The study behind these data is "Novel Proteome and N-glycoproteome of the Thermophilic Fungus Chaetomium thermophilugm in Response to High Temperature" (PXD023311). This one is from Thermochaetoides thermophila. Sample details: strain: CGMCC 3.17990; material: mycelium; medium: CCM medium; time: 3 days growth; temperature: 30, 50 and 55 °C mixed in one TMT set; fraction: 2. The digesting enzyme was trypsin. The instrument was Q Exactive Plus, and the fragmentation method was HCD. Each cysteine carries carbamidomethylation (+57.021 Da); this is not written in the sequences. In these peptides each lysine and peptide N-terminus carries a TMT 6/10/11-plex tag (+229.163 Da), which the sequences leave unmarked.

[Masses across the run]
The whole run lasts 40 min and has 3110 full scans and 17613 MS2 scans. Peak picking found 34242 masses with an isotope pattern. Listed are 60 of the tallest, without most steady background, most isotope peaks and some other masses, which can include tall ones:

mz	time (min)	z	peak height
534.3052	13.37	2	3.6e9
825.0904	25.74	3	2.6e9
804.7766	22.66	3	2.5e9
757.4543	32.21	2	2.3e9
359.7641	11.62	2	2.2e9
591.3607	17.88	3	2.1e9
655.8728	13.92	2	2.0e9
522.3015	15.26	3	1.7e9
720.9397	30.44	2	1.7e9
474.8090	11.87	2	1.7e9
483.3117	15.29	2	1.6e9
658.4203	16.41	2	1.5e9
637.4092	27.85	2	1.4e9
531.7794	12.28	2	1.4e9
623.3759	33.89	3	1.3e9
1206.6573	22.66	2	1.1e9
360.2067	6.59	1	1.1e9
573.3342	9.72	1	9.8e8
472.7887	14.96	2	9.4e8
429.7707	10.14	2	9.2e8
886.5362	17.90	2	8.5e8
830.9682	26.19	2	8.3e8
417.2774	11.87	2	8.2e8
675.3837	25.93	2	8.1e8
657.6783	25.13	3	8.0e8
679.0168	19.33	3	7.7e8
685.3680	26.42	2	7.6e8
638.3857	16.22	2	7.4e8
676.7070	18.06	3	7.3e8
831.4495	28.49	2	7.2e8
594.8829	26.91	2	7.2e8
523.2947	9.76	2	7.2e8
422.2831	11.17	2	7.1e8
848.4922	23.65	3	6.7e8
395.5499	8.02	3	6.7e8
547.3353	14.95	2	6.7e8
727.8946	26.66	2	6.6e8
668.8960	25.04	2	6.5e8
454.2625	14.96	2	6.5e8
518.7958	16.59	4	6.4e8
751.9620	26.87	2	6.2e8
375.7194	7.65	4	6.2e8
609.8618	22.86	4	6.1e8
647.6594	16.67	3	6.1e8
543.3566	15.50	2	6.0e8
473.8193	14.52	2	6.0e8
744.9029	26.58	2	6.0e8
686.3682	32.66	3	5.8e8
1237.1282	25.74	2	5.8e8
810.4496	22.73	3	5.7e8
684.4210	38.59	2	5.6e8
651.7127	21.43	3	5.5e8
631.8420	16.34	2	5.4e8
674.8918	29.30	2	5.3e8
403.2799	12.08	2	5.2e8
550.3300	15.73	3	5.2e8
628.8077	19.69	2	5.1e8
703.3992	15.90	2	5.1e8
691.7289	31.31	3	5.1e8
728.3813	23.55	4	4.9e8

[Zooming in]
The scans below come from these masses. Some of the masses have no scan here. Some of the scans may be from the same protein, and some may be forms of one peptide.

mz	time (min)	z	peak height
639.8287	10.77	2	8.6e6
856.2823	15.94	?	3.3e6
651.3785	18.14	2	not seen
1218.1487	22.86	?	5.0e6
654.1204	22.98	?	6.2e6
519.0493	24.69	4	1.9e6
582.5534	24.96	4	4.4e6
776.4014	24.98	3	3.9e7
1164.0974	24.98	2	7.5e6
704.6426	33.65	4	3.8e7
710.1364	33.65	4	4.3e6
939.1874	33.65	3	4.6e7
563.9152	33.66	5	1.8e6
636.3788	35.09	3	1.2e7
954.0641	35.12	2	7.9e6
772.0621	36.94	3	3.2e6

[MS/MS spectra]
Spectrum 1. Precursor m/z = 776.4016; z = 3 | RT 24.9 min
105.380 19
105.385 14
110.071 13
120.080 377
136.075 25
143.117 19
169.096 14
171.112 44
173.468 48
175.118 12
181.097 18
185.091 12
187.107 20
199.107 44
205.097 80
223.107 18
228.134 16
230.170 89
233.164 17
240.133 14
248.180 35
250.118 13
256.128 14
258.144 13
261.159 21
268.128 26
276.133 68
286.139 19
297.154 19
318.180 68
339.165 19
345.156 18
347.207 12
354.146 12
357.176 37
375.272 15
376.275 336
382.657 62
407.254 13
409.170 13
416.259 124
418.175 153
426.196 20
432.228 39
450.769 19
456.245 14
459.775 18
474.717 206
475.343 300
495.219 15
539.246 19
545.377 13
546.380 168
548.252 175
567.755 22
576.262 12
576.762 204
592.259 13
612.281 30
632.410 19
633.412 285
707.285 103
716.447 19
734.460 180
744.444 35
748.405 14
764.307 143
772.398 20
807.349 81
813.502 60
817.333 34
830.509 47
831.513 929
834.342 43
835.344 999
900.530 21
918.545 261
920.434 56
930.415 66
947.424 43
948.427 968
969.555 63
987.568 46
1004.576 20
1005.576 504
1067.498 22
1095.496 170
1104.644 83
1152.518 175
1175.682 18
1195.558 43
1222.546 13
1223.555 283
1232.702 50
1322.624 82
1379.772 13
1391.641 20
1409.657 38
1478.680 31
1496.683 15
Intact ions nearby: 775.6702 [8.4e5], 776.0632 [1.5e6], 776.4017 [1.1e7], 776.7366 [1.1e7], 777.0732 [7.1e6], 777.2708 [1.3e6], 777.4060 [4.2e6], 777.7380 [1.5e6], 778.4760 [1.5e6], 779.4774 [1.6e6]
Annotation: {"376.28": "y1 +K", "475.34": "y2 +V", "546.38": "y3 +A", "633.41": "y4 +S", "734.46": "y5 +T", "831.51": "y6 +P", "416.26": "y6²⁺", "918.55": "y7 +S", "459.78": "y7²⁺", "1005.58": "y8 +S", "1104.64": "y9 +V", "1175.68": "y10 +A", "1232.70": "y11 +G", "1379.77": "y12 +F", "432.23": "b2 +SD", "592.26": "b3 +C", "707.29": "b4 +D", "764.31": "b5 +G", "835.34": "b6 +A", "948.43": "b7 +L", "1095.50": "b8 +F", "1152.52": "b9 +G", "1223.56": "b10 +A", "1322.62": "b11 +V", "1409.66": "b12 +S", "1496.68": "b13 +S", "716.45": "y5-H2O", "813.50": "y6-H2O", "407.25": "y6-H2O²⁺", "900.53": "y7-H2O", "450.77": "y7-H2O²⁺", "987.57": "y8-H2O", "817.33": "b6-H2O", "930.42": "b7-H2O", "1391.64": "b12-H2O", "1478.68": "b13-H2O", "807.35": "a6", "920.43": "a7", "1067.50": "a8", "1195.56": "a10", "143.12": "AV-CO internal", "169.10": "VS-H2O internal", "171.11": "AV internal", "181.10": "PT-H2O internal", "185.09": "SP internal", "187.11": "VS internal", "199.11": "PT internal", "205.10": "FG internal", "228.13": "GAV internal", "233.16": "LF-CO internal", "240.13": "AVS-H2O internal", "258.14": "AVS internal", "261.16": "LF internal", "268.13": "SPT-H2O internal", "276.13": "FGA internal", "286.14": "SPT internal", "318.18": "LFG internal", "357.18": "DGAL internal", "456.25": "PTSAV internal", "120.08": "imm. F", "230.17": "tag ion"}
Peptide: SDCDGALFGAVSSPTSAVK - very strong
Source protein: homoisocitrate dehydrogenase (CTHT_0055150, G0SBX6, Chaetomium thermophilum)

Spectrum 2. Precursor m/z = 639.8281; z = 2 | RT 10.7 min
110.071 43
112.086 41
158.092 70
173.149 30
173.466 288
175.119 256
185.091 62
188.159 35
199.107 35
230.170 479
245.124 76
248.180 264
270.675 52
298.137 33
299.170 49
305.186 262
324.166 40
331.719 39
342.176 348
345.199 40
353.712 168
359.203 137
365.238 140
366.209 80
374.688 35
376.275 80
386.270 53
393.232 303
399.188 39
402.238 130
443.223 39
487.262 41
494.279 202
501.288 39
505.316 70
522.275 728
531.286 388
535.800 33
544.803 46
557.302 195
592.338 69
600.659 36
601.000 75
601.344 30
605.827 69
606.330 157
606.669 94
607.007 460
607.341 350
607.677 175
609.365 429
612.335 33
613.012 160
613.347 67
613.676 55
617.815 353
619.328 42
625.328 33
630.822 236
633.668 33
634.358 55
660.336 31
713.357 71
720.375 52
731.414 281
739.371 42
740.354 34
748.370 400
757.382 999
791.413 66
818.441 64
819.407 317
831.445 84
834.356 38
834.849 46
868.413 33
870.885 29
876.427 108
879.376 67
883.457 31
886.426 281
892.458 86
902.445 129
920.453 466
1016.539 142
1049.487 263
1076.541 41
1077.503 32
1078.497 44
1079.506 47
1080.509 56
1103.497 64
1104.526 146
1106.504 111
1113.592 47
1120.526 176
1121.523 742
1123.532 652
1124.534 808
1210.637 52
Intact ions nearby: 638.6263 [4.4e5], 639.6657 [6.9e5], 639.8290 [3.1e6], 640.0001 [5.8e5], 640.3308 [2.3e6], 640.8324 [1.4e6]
Annotation: {"175.12": "y1 +R", "359.20": "y3 +PS", "531.29": "y5 +AT", "660.34": "y6 +E", "757.38": "y7 +P", "886.43": "y8 +E", "393.23": "b1 +Y", "522.28": "b2 +E", "619.33": "b3 +P", "748.37": "b4 +E", "819.41": "b5 +A", "920.45": "b6 +T", "158.09": "y1-NH3", "245.12": "y2-NH3", "342.18": "y3-NH3", "443.22": "y4-NH3", "739.37": "y7-H2O", "740.35": "y7-NH3", "868.41": "y8-H2O", "902.45": "b6-H2O", "365.24": "a1", "494.28": "a2", "720.38": "a4", "791.41": "a5", "892.46": "a6", "630.82": "precursor-H2O²⁺", "298.14": "PEA internal", "399.19": "PEAT internal", "112.09": "imm. R-NH3", "230.17": "tag ion"}
Peptide: YEPEATPSR - very strong
Source protein: Uncharacterized protein (CTHT_0051490, G0SDE4, Chaetomium thermophilum)

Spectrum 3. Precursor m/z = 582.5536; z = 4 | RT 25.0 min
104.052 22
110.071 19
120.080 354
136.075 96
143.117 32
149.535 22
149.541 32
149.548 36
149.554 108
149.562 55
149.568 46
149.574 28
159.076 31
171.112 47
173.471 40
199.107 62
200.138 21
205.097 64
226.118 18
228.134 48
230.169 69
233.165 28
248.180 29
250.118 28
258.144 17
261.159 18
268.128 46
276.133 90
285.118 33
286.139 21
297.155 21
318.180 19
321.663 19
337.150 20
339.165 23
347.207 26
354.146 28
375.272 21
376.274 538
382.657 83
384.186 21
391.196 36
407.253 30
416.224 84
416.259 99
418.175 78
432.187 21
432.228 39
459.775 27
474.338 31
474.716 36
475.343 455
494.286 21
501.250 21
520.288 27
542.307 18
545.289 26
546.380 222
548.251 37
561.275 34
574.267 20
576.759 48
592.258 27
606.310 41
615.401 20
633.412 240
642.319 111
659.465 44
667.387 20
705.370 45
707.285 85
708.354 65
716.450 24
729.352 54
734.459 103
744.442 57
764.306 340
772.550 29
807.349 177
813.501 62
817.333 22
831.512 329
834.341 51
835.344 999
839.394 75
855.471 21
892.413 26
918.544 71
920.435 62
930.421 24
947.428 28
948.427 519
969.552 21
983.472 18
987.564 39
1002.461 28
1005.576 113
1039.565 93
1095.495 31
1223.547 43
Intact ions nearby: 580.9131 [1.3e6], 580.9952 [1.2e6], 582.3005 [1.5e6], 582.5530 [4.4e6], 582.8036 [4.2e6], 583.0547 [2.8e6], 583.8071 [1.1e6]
The same neutral mass as scan 1, in a different charge state and at about the same time. Recurring here: that scan's y3, y4, y5, y6, y6²⁺, y7, y7²⁺ and y8.
Annotation: {"376.27": "y1 +K", "475.34": "y2 +V", "546.38": "y3 +A", "633.41": "y4 +S", "734.46": "y5 +T", "831.51": "y6 +P", "416.26": "y6²⁺", "918.54": "y7 +S", "459.78": "y7²⁺", "1005.58": "y8 +S", "432.23": "b2 +SD", "592.26": "b3 +C", "707.29": "b4 +D", "764.31": "b5 +G", "835.34": "b6 +A", "948.43": "b7 +L", "1095.50": "b8 +F", "1223.55": "b10 +GA", "615.40": "y4-H2O", "716.45": "y5-H2O", "813.50": "y6-H2O", "407.25": "y6-H2O²⁺", "987.56": "y8-H2O", "494.29": "y8-H2O²⁺", "817.33": "b6-H2O", "930.42": "b7-H2O", "807.35": "a6", "920.44": "a7", "143.12": "AV-CO internal", "159.08": "SA internal", "171.11": "AV internal", "199.11": "PT internal", "205.10": "FG internal", "228.13": "GAV internal", "233.17": "LF-CO internal", "258.14": "AVS internal", "261.16": "LF internal", "268.13": "SPT-H2O internal", "276.13": "FGA internal", "286.14": "SPT internal", "318.18": "LFG internal", "120.08": "imm. F", "230.17": "tag ion"}
Peptide: SDCDGALFGAVSSPTSAVK - very strong
Source protein: homoisocitrate dehydrogenase (CTHT_0055150, G0SBX6, Chaetomium thermophilum)

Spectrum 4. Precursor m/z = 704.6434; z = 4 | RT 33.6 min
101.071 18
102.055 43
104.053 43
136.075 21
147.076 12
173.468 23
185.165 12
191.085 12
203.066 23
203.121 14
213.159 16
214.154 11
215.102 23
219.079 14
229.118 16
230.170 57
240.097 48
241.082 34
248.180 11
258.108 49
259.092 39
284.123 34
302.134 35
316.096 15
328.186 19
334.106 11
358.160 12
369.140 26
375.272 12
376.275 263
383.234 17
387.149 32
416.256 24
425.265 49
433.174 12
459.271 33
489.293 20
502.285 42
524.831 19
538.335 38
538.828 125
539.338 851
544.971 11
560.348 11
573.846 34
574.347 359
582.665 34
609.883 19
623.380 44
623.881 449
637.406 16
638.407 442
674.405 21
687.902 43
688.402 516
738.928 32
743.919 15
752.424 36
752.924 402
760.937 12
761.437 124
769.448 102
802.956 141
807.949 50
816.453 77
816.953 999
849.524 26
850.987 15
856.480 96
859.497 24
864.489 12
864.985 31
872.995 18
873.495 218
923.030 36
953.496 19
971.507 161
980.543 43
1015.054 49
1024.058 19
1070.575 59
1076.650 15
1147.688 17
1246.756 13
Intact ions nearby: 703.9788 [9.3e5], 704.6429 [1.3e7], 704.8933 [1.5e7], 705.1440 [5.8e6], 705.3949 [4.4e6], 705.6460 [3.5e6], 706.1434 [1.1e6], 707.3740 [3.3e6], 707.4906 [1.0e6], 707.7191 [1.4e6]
Annotation: {"376.28": "y1 +K", "539.34": "y2 +Y", "638.41": "y3 +V", "769.45": "y4 +M", "856.48": "y5 +S", "971.51": "y6 +D", "1070.58": "y7 +V", "849.52": "b3 +FKD", "425.27": "b3²⁺", "489.29": "b5²⁺ +AG", "1076.65": "b6 +V", "538.83": "b6²⁺", "1147.69": "b7 +A", "574.35": "b7²⁺", "1246.76": "b8 +V", "623.88": "b8²⁺", "688.40": "b9²⁺ +E", "752.92": "b10²⁺ +E", "816.95": "b11²⁺ +Q", "873.50": "b12²⁺ +I", "923.03": "b13²⁺ +V", "980.54": "b14²⁺ +D", "1024.06": "b15²⁺ +S", "752.42": "y4-NH3", "953.50": "y6-H2O", "416.26": "b3-H2O²⁺", "743.92": "b10-H2O²⁺", "807.95": "b11-H2O²⁺", "864.49": "b12-H2O²⁺", "864.99": "b12-NH3²⁺", "1015.05": "b15-H2O²⁺", "185.17": "IV-CO internal", "191.09": "SM-CO internal", "203.07": "DS internal", "213.16": "IV internal", "215.10": "VD internal", "219.08": "SM internal", "229.12": "VE internal", "240.10": "EQ-H2O internal", "241.08": "EE-H2O internal", "258.11": "EQ internal", "259.09": "EE internal", "284.12": "VDS-H2O internal", "302.13": "VDS internal", "316.10": "DSM-H2O internal", "328.19": "IVD internal", "334.11": "DSM internal", "358.16": "VEE internal", "369.14": "EEQ-H2O internal", "387.15": "EEQ internal", "433.17": "VDSM internal", "101.07": "imm. Q", "102.06": "imm. E", "104.05": "imm. M", "136.08": "imm. Y", "230.17": "tag ion"}
Peptide: FKDAGVAVEEQIVDSMVYK - very strong
Source protein: homoisocitrate dehydrogenase (CTHT_0055150, G0SBX6, Chaetomium thermophilum)

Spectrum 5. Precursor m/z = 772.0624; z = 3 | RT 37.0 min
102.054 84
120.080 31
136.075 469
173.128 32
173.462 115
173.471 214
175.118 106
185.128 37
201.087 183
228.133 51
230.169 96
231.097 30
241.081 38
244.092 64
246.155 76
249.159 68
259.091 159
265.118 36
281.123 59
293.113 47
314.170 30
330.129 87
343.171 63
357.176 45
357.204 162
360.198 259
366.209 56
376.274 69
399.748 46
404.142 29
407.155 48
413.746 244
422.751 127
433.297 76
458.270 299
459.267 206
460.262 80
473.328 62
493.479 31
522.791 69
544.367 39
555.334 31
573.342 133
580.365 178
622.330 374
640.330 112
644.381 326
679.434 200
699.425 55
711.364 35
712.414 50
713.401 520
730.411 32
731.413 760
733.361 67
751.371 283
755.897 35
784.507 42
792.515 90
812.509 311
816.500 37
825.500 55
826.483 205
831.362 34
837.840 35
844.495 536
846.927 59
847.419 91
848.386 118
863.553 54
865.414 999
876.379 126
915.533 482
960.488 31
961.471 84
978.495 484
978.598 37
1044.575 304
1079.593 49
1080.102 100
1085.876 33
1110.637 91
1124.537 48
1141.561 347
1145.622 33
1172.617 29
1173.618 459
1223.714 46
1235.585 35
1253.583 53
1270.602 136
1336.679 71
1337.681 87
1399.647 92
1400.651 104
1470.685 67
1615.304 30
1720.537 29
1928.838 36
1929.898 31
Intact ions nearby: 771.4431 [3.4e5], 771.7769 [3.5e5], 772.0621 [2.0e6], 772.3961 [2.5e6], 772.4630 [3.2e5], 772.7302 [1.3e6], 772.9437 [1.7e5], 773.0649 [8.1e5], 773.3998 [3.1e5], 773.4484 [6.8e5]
Annotation: {"175.12": "y1 +R", "246.16": "y2 +A", "360.20": "y3 +N", "459.27": "y4 +V", "622.33": "y5 +Y", "751.37": "y6 +E", "865.41": "y7 +N", "978.50": "y8 +L", "1141.56": "y9 +Y", "1270.60": "y10 +E", "1399.65": "y11 +E", "1470.69": "y12 +A", "460.26": "b2 +ET", "573.34": "b3 +L", "644.38": "b4 +A", "731.41": "b5 +S", "844.50": "b6 +L", "915.53": "b7 +A", "1044.58": "b8 +E", "1173.62": "b9 +E", "1336.68": "b10 +Y", "343.17": "y3-NH3", "733.36": "y6-H2O", "848.39": "y7-NH3", "960.49": "y8-H2O", "961.47": "y8-NH3", "1124.54": "y9-NH3", "1253.58": "y10-NH3", "555.33": "b3-H2O", "713.40": "b5-H2O", "826.48": "b6-H2O", "816.50": "a6", "1145.62": "a9", "185.13": "LA internal", "201.09": "AE internal", "228.13": "LN internal", "231.10": "EE-CO internal", "241.08": "EE-H2O internal", "244.09": "NE internal", "259.09": "EE internal", "265.12": "EY-CO internal", "293.11": "EY internal", "314.17": "LAE internal", "330.13": "AEE internal", "357.18": "LNE internal", "407.16": "NEY internal", "102.05": "imm. E", "136.08": "imm. Y", "230.17": "tag ion", "1337.68": "b10 iso1", "1400.65": "y11 iso1"}
Peptide: ETLASLAEEYLNEYVNAR - very strong
Source protein: N-terminal acetyltransferase-like protein (CTHT_0031530, G0S4M4, Chaetomium thermophilum)

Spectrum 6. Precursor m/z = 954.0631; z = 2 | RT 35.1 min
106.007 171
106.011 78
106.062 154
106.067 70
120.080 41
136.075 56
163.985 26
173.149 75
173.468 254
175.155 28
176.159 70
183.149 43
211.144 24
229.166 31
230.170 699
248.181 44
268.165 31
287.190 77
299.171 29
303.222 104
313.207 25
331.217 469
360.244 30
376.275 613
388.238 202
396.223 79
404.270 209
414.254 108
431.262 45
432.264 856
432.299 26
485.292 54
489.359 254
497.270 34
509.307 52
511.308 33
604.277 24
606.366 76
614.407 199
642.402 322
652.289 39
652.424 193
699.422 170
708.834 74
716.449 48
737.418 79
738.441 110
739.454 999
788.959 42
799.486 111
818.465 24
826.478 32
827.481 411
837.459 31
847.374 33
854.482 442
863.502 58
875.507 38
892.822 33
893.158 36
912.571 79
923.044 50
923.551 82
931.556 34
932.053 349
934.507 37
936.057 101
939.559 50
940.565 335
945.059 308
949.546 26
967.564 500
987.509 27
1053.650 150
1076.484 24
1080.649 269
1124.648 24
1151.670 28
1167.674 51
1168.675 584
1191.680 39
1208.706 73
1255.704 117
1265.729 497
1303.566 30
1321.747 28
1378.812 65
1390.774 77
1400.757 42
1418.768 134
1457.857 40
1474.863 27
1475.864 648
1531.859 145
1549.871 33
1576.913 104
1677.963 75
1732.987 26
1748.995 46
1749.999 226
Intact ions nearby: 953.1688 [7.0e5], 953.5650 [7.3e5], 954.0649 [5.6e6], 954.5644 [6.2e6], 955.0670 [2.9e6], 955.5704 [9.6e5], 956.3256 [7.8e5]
Annotation: {"376.28": "y1 +K", "489.36": "y2 +L", "652.42": "y3 +Y", "739.45": "y4 +S", "854.48": "y5 +D", "967.56": "y6 +I", "1080.65": "y7 +I", "1208.71": "y8 +Q", "1265.73": "y9 +G", "1378.81": "y10 +I", "1475.86": "y11 +P", "738.44": "y11²⁺", "1576.91": "y12 +T", "788.96": "y12²⁺", "331.22": "b1 +T", "432.26": "b2 +T", "642.40": "b4 +PI", "699.42": "b5 +G", "827.48": "b6 +Q", "940.57": "b7 +I", "1053.65": "b8 +I", "1168.68": "b9 +D", "1255.70": "b10 +S", "1418.77": "b11 +Y", "1531.86": "b12 +L", "837.46": "y5-NH3", "949.55": "y6-H2O", "1191.68": "y8-NH3", "1457.86": "y11-H2O", "414.25": "b2-H2O", "511.31": "b3-H2O", "1400.76": "b11-H2O", "303.22": "a1", "404.27": "a2", "614.41": "a4", "799.49": "a6", "912.57": "a7", "1390.77": "a11", "945.06": "precursor-H2O²⁺", "183.15": "PI-CO internal", "211.14": "PI internal", "268.17": "PIG internal", "299.17": "IGQ internal", "396.22": "PIGQ internal", "509.31": "PIGQI internal", "136.08": "imm. Y", "230.17": "tag ion"}
Peptide: TTPIGQIIDSYLK - very strong
Source protein: Thymidylate kinase (CTHT_0050470, G0SD19, Chaetomium thermophilum)

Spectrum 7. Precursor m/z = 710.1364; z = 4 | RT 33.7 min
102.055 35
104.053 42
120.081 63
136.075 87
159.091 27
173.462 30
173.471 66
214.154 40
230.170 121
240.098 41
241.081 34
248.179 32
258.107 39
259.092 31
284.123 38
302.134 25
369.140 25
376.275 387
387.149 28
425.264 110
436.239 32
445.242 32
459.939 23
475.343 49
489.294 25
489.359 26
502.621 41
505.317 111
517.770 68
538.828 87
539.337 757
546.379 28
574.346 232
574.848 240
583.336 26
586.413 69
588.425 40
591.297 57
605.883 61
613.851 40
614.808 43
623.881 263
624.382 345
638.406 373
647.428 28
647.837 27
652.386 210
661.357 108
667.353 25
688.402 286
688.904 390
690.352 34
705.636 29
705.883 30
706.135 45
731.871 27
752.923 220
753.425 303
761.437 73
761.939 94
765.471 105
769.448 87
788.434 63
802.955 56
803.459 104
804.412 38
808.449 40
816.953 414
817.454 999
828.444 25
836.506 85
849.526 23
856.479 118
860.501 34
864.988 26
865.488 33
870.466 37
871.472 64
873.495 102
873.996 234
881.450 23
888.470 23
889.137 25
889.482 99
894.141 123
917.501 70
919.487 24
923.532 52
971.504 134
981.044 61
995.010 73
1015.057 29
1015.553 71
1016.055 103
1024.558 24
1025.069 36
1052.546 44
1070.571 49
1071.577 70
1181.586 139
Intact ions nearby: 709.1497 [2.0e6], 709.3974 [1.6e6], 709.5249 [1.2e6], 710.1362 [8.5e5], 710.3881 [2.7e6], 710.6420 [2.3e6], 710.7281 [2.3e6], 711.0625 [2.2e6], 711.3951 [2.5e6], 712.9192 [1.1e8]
Relative to scan 4, this peptide measures about 21.97 Da heavier. Recurring here: scan 4's b10²⁺, b11²⁺, b12²⁺, y1, y2, y3, y4 and y5.
Annotation: {"376.28": "y1 +K", "539.34": "y2 +Y", "638.41": "y3 +V", "769.45": "y4 +M", "856.48": "y5 +S", "667.35": "y9²⁺", "731.87": "y10²⁺ +E", "881.45": "y13²⁺ +AVE", "995.01": "y16²⁺ +AGV", "849.53": "b3 +FKD", "425.26": "b3²⁺", "489.29": "b5²⁺ +AG", "538.83": "b6²⁺ +V", "574.35": "b7²⁺ +A", "623.88": "b8²⁺ +V", "688.40": "b9²⁺ +E", "752.92": "b10²⁺ +E", "816.95": "b11²⁺ +Q", "873.50": "b12²⁺ +I", "864.99": "b12-NH3²⁺", "705.64": "precursor-H2O⁴⁺", "705.88": "precursor-NH3⁴⁺", "369.14": "EEQ-H2O internal", "387.15": "EEQ internal", "102.06": "imm. E", "104.05": "imm. M", "120.08": "imm. F", "136.08": "imm. Y", "230.17": "tag ion", "574.85": "b7²⁺ iso1", "624.38": "b8²⁺ iso1", "688.90": "b9²⁺ iso1", "706.14": "precursor-NH3⁴⁺ iso1", "753.43": "b10²⁺ iso1", "865.49": "b12-NH3²⁺ iso1"}
Peptide: FKDAGVAVEEQIVDSMVYK plus a sodium ion in place of a proton (+21.982 Da), site not determined - strong
Source protein: homoisocitrate dehydrogenase (CTHT_0055150, G0SBX6, Chaetomium thermophilum)

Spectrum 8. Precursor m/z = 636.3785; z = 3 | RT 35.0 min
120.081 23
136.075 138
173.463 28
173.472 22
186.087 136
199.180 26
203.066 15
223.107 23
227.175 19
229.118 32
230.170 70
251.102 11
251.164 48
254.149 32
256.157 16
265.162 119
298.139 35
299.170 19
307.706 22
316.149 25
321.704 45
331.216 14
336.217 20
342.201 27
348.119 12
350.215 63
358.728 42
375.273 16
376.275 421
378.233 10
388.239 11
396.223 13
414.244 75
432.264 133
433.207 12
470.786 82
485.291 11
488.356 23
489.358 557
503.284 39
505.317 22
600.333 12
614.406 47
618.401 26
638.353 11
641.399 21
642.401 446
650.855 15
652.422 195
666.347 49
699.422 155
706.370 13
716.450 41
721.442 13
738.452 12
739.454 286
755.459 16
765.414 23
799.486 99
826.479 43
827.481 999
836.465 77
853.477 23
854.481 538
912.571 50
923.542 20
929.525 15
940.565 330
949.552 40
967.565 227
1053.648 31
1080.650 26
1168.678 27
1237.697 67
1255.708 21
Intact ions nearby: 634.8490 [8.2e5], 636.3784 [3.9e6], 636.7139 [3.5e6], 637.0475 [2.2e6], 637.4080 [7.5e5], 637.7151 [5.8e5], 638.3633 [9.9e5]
The same neutral mass as scan 6, in a different charge state and at about the same time. Recurring here: that scan's b10, y1, y2, y3, y4, y5, y6 and y7.
Annotation: {"376.28": "y1 +K", "489.36": "y2 +L", "652.42": "y3 +Y", "739.45": "y4 +S", "854.48": "y5 +D", "967.57": "y6 +I", "1080.65": "y7 +I", "331.22": "b1 +T", "432.26": "b2 +T", "642.40": "b4 +PI", "699.42": "b5 +G", "827.48": "b6 +Q", "940.57": "b7 +I", "1053.65": "b8 +I", "1168.68": "b9 +D", "1255.71": "b10 +S", "721.44": "y4-H2O", "836.47": "y5-H2O", "949.55": "y6-H2O", "923.54": "b7-NH3", "1237.70": "b10-H2O", "614.41": "a4", "799.49": "a6", "912.57": "a7", "186.09": "GQ internal", "199.18": "II-CO internal", "203.07": "DS internal", "223.11": "SY-CO internal", "227.18": "II internal", "229.12": "ID internal", "251.10": "SY internal", "298.14": "IDS-H2O internal", "299.17": "IGQ internal", "316.15": "IDS internal", "342.20": "IID internal", "396.22": "PIGQ internal", "136.08": "imm. Y", "230.17": "tag ion"}
Peptide: TTPIGQIIDSYLK - very strong
Source protein: Thymidylate kinase (CTHT_0050470, G0SD19, Chaetomium thermophilum)

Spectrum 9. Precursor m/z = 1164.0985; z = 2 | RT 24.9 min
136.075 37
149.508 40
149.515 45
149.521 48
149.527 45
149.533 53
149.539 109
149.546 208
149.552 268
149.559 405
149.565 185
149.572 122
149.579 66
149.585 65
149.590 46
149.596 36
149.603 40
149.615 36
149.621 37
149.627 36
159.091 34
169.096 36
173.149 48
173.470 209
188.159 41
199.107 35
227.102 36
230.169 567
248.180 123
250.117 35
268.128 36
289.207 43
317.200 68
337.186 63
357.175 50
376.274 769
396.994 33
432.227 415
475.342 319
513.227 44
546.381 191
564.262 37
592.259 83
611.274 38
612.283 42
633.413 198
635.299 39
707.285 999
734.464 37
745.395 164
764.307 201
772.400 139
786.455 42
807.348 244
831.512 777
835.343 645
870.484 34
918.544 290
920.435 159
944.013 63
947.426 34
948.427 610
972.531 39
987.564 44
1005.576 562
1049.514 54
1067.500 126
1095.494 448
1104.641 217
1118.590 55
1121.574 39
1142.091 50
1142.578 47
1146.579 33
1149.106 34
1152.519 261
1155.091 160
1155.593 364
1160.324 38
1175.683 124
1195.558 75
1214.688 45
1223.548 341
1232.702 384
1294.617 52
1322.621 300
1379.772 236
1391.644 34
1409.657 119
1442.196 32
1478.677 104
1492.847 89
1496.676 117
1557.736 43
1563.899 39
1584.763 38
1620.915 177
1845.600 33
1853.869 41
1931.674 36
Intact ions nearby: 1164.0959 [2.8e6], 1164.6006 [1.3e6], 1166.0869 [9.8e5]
Same neutral mass as scan 1, at another charge and at about the same time. Shared peaks include scan 1's y5, y6, y7, y8, y9, y10, y11 and y12.
Annotation: {"376.27": "y1 +K", "475.34": "y2 +V", "546.38": "y3 +A", "633.41": "y4 +S", "734.46": "y5 +T", "831.51": "y6 +P", "918.54": "y7 +S", "1005.58": "y8 +S", "1104.64": "y9 +V", "1175.68": "y10 +A", "1232.70": "y11 +G", "1379.77": "y12 +F", "1492.85": "y13 +L", "1563.90": "y14 +A", "1620.92": "y15 +G", "317.20": "b1 +S", "432.23": "b2 +D", "592.26": "b3 +C", "707.29": "b4 +D", "764.31": "b5 +G", "835.34": "b6 +A", "948.43": "b7 +L", "1095.49": "b8 +F", "1152.52": "b9 +G", "1223.55": "b10 +A", "1322.62": "b11 +V", "1409.66": "b12 +S", "1496.68": "b13 +S", "987.56": "y8-H2O", "1214.69": "y11-H2O", "1391.64": "b12-H2O", "1478.68": "b13-H2O", "289.21": "a1", "564.26": "a3", "807.35": "a6", "920.44": "a7", "1067.50": "a8", "1195.56": "a10", "1155.09": "precursor-H2O²⁺", "1155.59": "precursor-NH3²⁺", "199.11": "PT internal", "357.18": "DGAL internal", "230.17": "tag ion"}
Peptide: SDCDGALFGAVSSPTSAVK - very strong
Source protein: homoisocitrate dehydrogenase (CTHT_0055150, G0SBX6, Chaetomium thermophilum)

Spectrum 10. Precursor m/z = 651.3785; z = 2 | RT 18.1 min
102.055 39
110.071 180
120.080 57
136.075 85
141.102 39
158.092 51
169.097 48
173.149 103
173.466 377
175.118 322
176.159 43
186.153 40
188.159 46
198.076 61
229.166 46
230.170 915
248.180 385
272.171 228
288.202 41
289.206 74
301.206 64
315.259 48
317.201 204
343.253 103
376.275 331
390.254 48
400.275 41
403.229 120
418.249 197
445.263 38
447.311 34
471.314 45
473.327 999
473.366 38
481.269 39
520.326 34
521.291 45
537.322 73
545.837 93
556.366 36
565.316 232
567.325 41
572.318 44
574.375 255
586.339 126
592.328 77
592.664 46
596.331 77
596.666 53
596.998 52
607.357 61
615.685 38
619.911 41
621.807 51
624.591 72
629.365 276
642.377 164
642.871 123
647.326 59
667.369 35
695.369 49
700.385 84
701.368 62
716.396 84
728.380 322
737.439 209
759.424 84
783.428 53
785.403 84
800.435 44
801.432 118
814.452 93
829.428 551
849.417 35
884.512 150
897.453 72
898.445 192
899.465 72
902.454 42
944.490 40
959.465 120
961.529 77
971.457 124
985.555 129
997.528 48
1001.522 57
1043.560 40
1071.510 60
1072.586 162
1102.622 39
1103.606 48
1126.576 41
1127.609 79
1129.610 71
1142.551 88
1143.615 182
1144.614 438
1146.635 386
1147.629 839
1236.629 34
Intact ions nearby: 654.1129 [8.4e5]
Annotation: {"376.28": "y1 +K", "473.33": "y2 +P", "574.38": "y3 +T", "737.44": "y4 +Y", "884.51": "y5 +F", "985.56": "y6 +T", "317.20": "b1 +S", "418.25": "b2 +T", "565.32": "b3 +F", "728.38": "b4 +Y", "829.43": "b5 +T", "556.37": "y3-H2O", "289.21": "a1", "390.25": "a2", "537.32": "a3", "700.39": "a4", "801.43": "a5", "642.38": "precursor-H2O²⁺", "642.87": "precursor-NH3²⁺", "120.08": "imm. F", "136.08": "imm. Y", "230.17": "tag ion"}
Peptide: STFYTPK - very strong
Source protein: NADH:flavin oxidoreductase/NADH oxidase N-terminal domain-containing protein (CTHT_0036370, G0S7C6, Chaetomium thermophilum)

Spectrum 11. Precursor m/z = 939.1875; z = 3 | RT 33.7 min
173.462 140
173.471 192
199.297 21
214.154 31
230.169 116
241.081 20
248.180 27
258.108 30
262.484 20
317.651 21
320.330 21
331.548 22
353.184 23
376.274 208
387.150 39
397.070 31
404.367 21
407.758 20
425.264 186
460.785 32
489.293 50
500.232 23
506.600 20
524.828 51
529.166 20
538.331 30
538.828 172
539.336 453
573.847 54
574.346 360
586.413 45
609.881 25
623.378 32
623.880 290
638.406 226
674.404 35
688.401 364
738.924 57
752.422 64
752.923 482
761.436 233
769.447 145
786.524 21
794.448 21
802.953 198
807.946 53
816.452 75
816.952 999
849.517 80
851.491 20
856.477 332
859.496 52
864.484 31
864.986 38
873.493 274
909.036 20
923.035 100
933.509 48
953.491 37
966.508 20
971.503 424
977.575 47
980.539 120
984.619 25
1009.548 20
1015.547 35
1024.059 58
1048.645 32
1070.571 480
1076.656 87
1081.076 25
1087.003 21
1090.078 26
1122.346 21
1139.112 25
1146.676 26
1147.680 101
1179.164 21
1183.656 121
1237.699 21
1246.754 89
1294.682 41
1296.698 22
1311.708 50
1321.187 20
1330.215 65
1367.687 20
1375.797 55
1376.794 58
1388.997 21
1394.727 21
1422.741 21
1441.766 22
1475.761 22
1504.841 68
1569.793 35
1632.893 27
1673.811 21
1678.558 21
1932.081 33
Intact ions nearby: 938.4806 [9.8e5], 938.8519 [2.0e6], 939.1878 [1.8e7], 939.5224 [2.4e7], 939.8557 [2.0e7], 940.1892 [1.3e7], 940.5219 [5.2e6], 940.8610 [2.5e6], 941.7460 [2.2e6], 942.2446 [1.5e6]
The same neutral mass as scan 4, in a different charge state and at about the same time. The peaks in common include that scan's b15²⁺, y1, y2, y3, y4, y5, y6 and y7.
Annotation: {"376.27": "y1 +K", "539.34": "y2 +Y", "638.41": "y3 +V", "769.45": "y4 +M", "856.48": "y5 +S", "971.50": "y6 +D", "1070.57": "y7 +V", "1183.66": "y8 +I", "1311.71": "y9 +Q", "1569.79": "y11 +EE", "849.52": "b3 +FKD", "425.26": "b3²⁺", "460.79": "b4²⁺ +A", "977.58": "b5 +G", "489.29": "b5²⁺", "1076.66": "b6 +V", "538.83": "b6²⁺", "1147.68": "b7 +A", "574.35": "b7²⁺", "1246.75": "b8 +V", "623.88": "b8²⁺", "1375.80": "b9 +E", "688.40": "b9²⁺", "1504.84": "b10 +E", "752.92": "b10²⁺", "1632.89": "b11 +Q", "816.95": "b11²⁺", "873.49": "b12²⁺ +I", "923.04": "b13²⁺ +V", "980.54": "b14²⁺ +D", "1024.06": "b15²⁺ +S", "1139.11": "b17²⁺ +MV", "752.42": "y4-NH3", "953.49": "y6-H2O", "1294.68": "y9-NH3", "1422.74": "y10-H2O", "807.95": "b11-H2O²⁺", "864.48": "b12-H2O²⁺", "864.99": "b12-NH3²⁺", "1015.55": "b15-NH3²⁺", "933.51": "precursor-NH3³⁺", "258.11": "EQ internal", "387.15": "EEQ internal", "500.23": "EEQI internal", "230.17": "tag ion", "1376.79": "b9 iso1"}
Peptide: FKDAGVAVEEQIVDSMVYK - very strong
Source protein: homoisocitrate dehydrogenase (CTHT_0055150, G0SBX6, Chaetomium thermophilum)

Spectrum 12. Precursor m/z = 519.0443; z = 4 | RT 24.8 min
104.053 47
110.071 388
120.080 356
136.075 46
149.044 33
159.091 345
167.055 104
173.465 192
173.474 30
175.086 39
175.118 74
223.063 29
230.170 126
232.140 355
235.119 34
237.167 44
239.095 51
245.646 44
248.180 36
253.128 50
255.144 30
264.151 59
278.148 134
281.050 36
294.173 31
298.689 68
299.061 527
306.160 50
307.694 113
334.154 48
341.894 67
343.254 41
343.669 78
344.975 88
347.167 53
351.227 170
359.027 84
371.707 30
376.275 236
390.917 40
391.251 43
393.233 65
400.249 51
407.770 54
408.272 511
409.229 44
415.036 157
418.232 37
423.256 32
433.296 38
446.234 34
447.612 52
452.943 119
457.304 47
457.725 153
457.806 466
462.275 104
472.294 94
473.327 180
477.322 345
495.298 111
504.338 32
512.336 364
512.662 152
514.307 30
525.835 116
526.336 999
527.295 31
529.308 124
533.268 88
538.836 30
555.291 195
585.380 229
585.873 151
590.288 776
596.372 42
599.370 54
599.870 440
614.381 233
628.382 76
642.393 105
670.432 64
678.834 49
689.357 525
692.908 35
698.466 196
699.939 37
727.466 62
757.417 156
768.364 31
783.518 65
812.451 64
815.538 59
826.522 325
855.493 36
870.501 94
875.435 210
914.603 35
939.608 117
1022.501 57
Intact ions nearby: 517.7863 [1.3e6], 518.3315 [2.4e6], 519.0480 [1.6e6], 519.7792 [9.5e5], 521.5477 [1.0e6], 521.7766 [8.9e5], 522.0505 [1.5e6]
Annotation: {"175.12": "y1 +R", "232.14": "y2 +G", "347.17": "y3 +D", "446.23": "y4 +V", "533.27": "y5 +S", "590.29": "y6 +G", "689.36": "y7 +V", "875.44": "y8 +W", "1022.50": "y9 +F", "343.25": "b1 +L", "815.54": "b3 +KD", "408.27": "b3²⁺", "914.60": "b4 +V", "457.81": "b4²⁺", "526.34": "b5²⁺ +H", "351.23": "b5³⁺", "599.87": "b6²⁺ +F", "400.25": "b6³⁺", "692.91": "b7²⁺ +W", "462.28": "b7³⁺", "495.30": "b8³⁺ +V", "514.31": "b9³⁺ +G", "855.49": "b11-NH3²⁺", "306.16": "FW-CO internal", "334.15": "FW internal", "110.07": "imm. H", "120.08": "imm. F", "159.09": "imm. W", "230.17": "tag ion"}
Peptide: LKDVHFWVGSVDGR - very strong
Source protein: Uncharacterized protein (CTHT_0026050, G0S6A4, Chaetomium thermophilum)
Probably co-isolated: LEILQIHTK, 3+, precursor 518.33. Ions: y1 376.28, b2 472.29, y2 477.32, b3 585.38, y3 614.38, b4 698.47, y4 727.47, b5 826.52, b6 939.61

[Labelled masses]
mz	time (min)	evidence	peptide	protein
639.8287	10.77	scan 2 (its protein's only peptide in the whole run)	YEPEATPSR	Uncharacterized protein (G0SDE4) (rests on one peptide)
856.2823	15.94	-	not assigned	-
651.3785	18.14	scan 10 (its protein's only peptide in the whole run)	STFYTPK	NADH:flavin oxidoreductase/NADH oxidase N-terminal domain-containing protein (G0S7C6) (rests on one peptide)
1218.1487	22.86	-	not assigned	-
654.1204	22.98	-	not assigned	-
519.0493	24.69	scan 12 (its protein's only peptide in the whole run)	LKDVHFWVGSVDGR	Uncharacterized protein (G0S6A4) (rests on one peptide)
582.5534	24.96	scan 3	SDCDGALFGAVSSPTSAVK	homoisocitrate dehydrogenase (G0SBX6)
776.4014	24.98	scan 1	SDCDGALFGAVSSPTSAVK	homoisocitrate dehydrogenase (G0SBX6)
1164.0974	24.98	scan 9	SDCDGALFGAVSSPTSAVK	homoisocitrate dehydrogenase (G0SBX6)
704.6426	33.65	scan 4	FKDAGVAVEEQIVDSMVYK	homoisocitrate dehydrogenase (G0SBX6)
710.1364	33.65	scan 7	FKDAGVAVEEQIVDSMVYK + a sodium ion in place of a proton (+21.982 Da) (site open)	homoisocitrate dehydrogenase (G0SBX6)
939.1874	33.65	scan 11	FKDAGVAVEEQIVDSMVYK	homoisocitrate dehydrogenase (G0SBX6)
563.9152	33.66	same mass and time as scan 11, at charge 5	FKDAGVAVEEQIVDSMVYK	homoisocitrate dehydrogenase (G0SBX6)
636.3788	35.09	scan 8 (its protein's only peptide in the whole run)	TTPIGQIIDSYLK	Thymidylate kinase (G0SD19) (rests on one peptide)
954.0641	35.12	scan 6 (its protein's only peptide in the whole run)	TTPIGQIIDSYLK	Thymidylate kinase (G0SD19) (rests on one peptide)
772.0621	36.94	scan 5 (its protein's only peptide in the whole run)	ETLASLAEEYLNEYVNAR	N-terminal acetyltransferase-like protein (G0S4M4) (rests on one peptide)

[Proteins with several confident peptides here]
- Scans 1, 3, 4, 7, 9 and 11: 2 peptides of homoisocitrate dehydrogenase (CTHT_0055150, G0SBX6, Chaetomium thermophilum). These scans cover residues 69-87 and 218-236 of its 359 residues.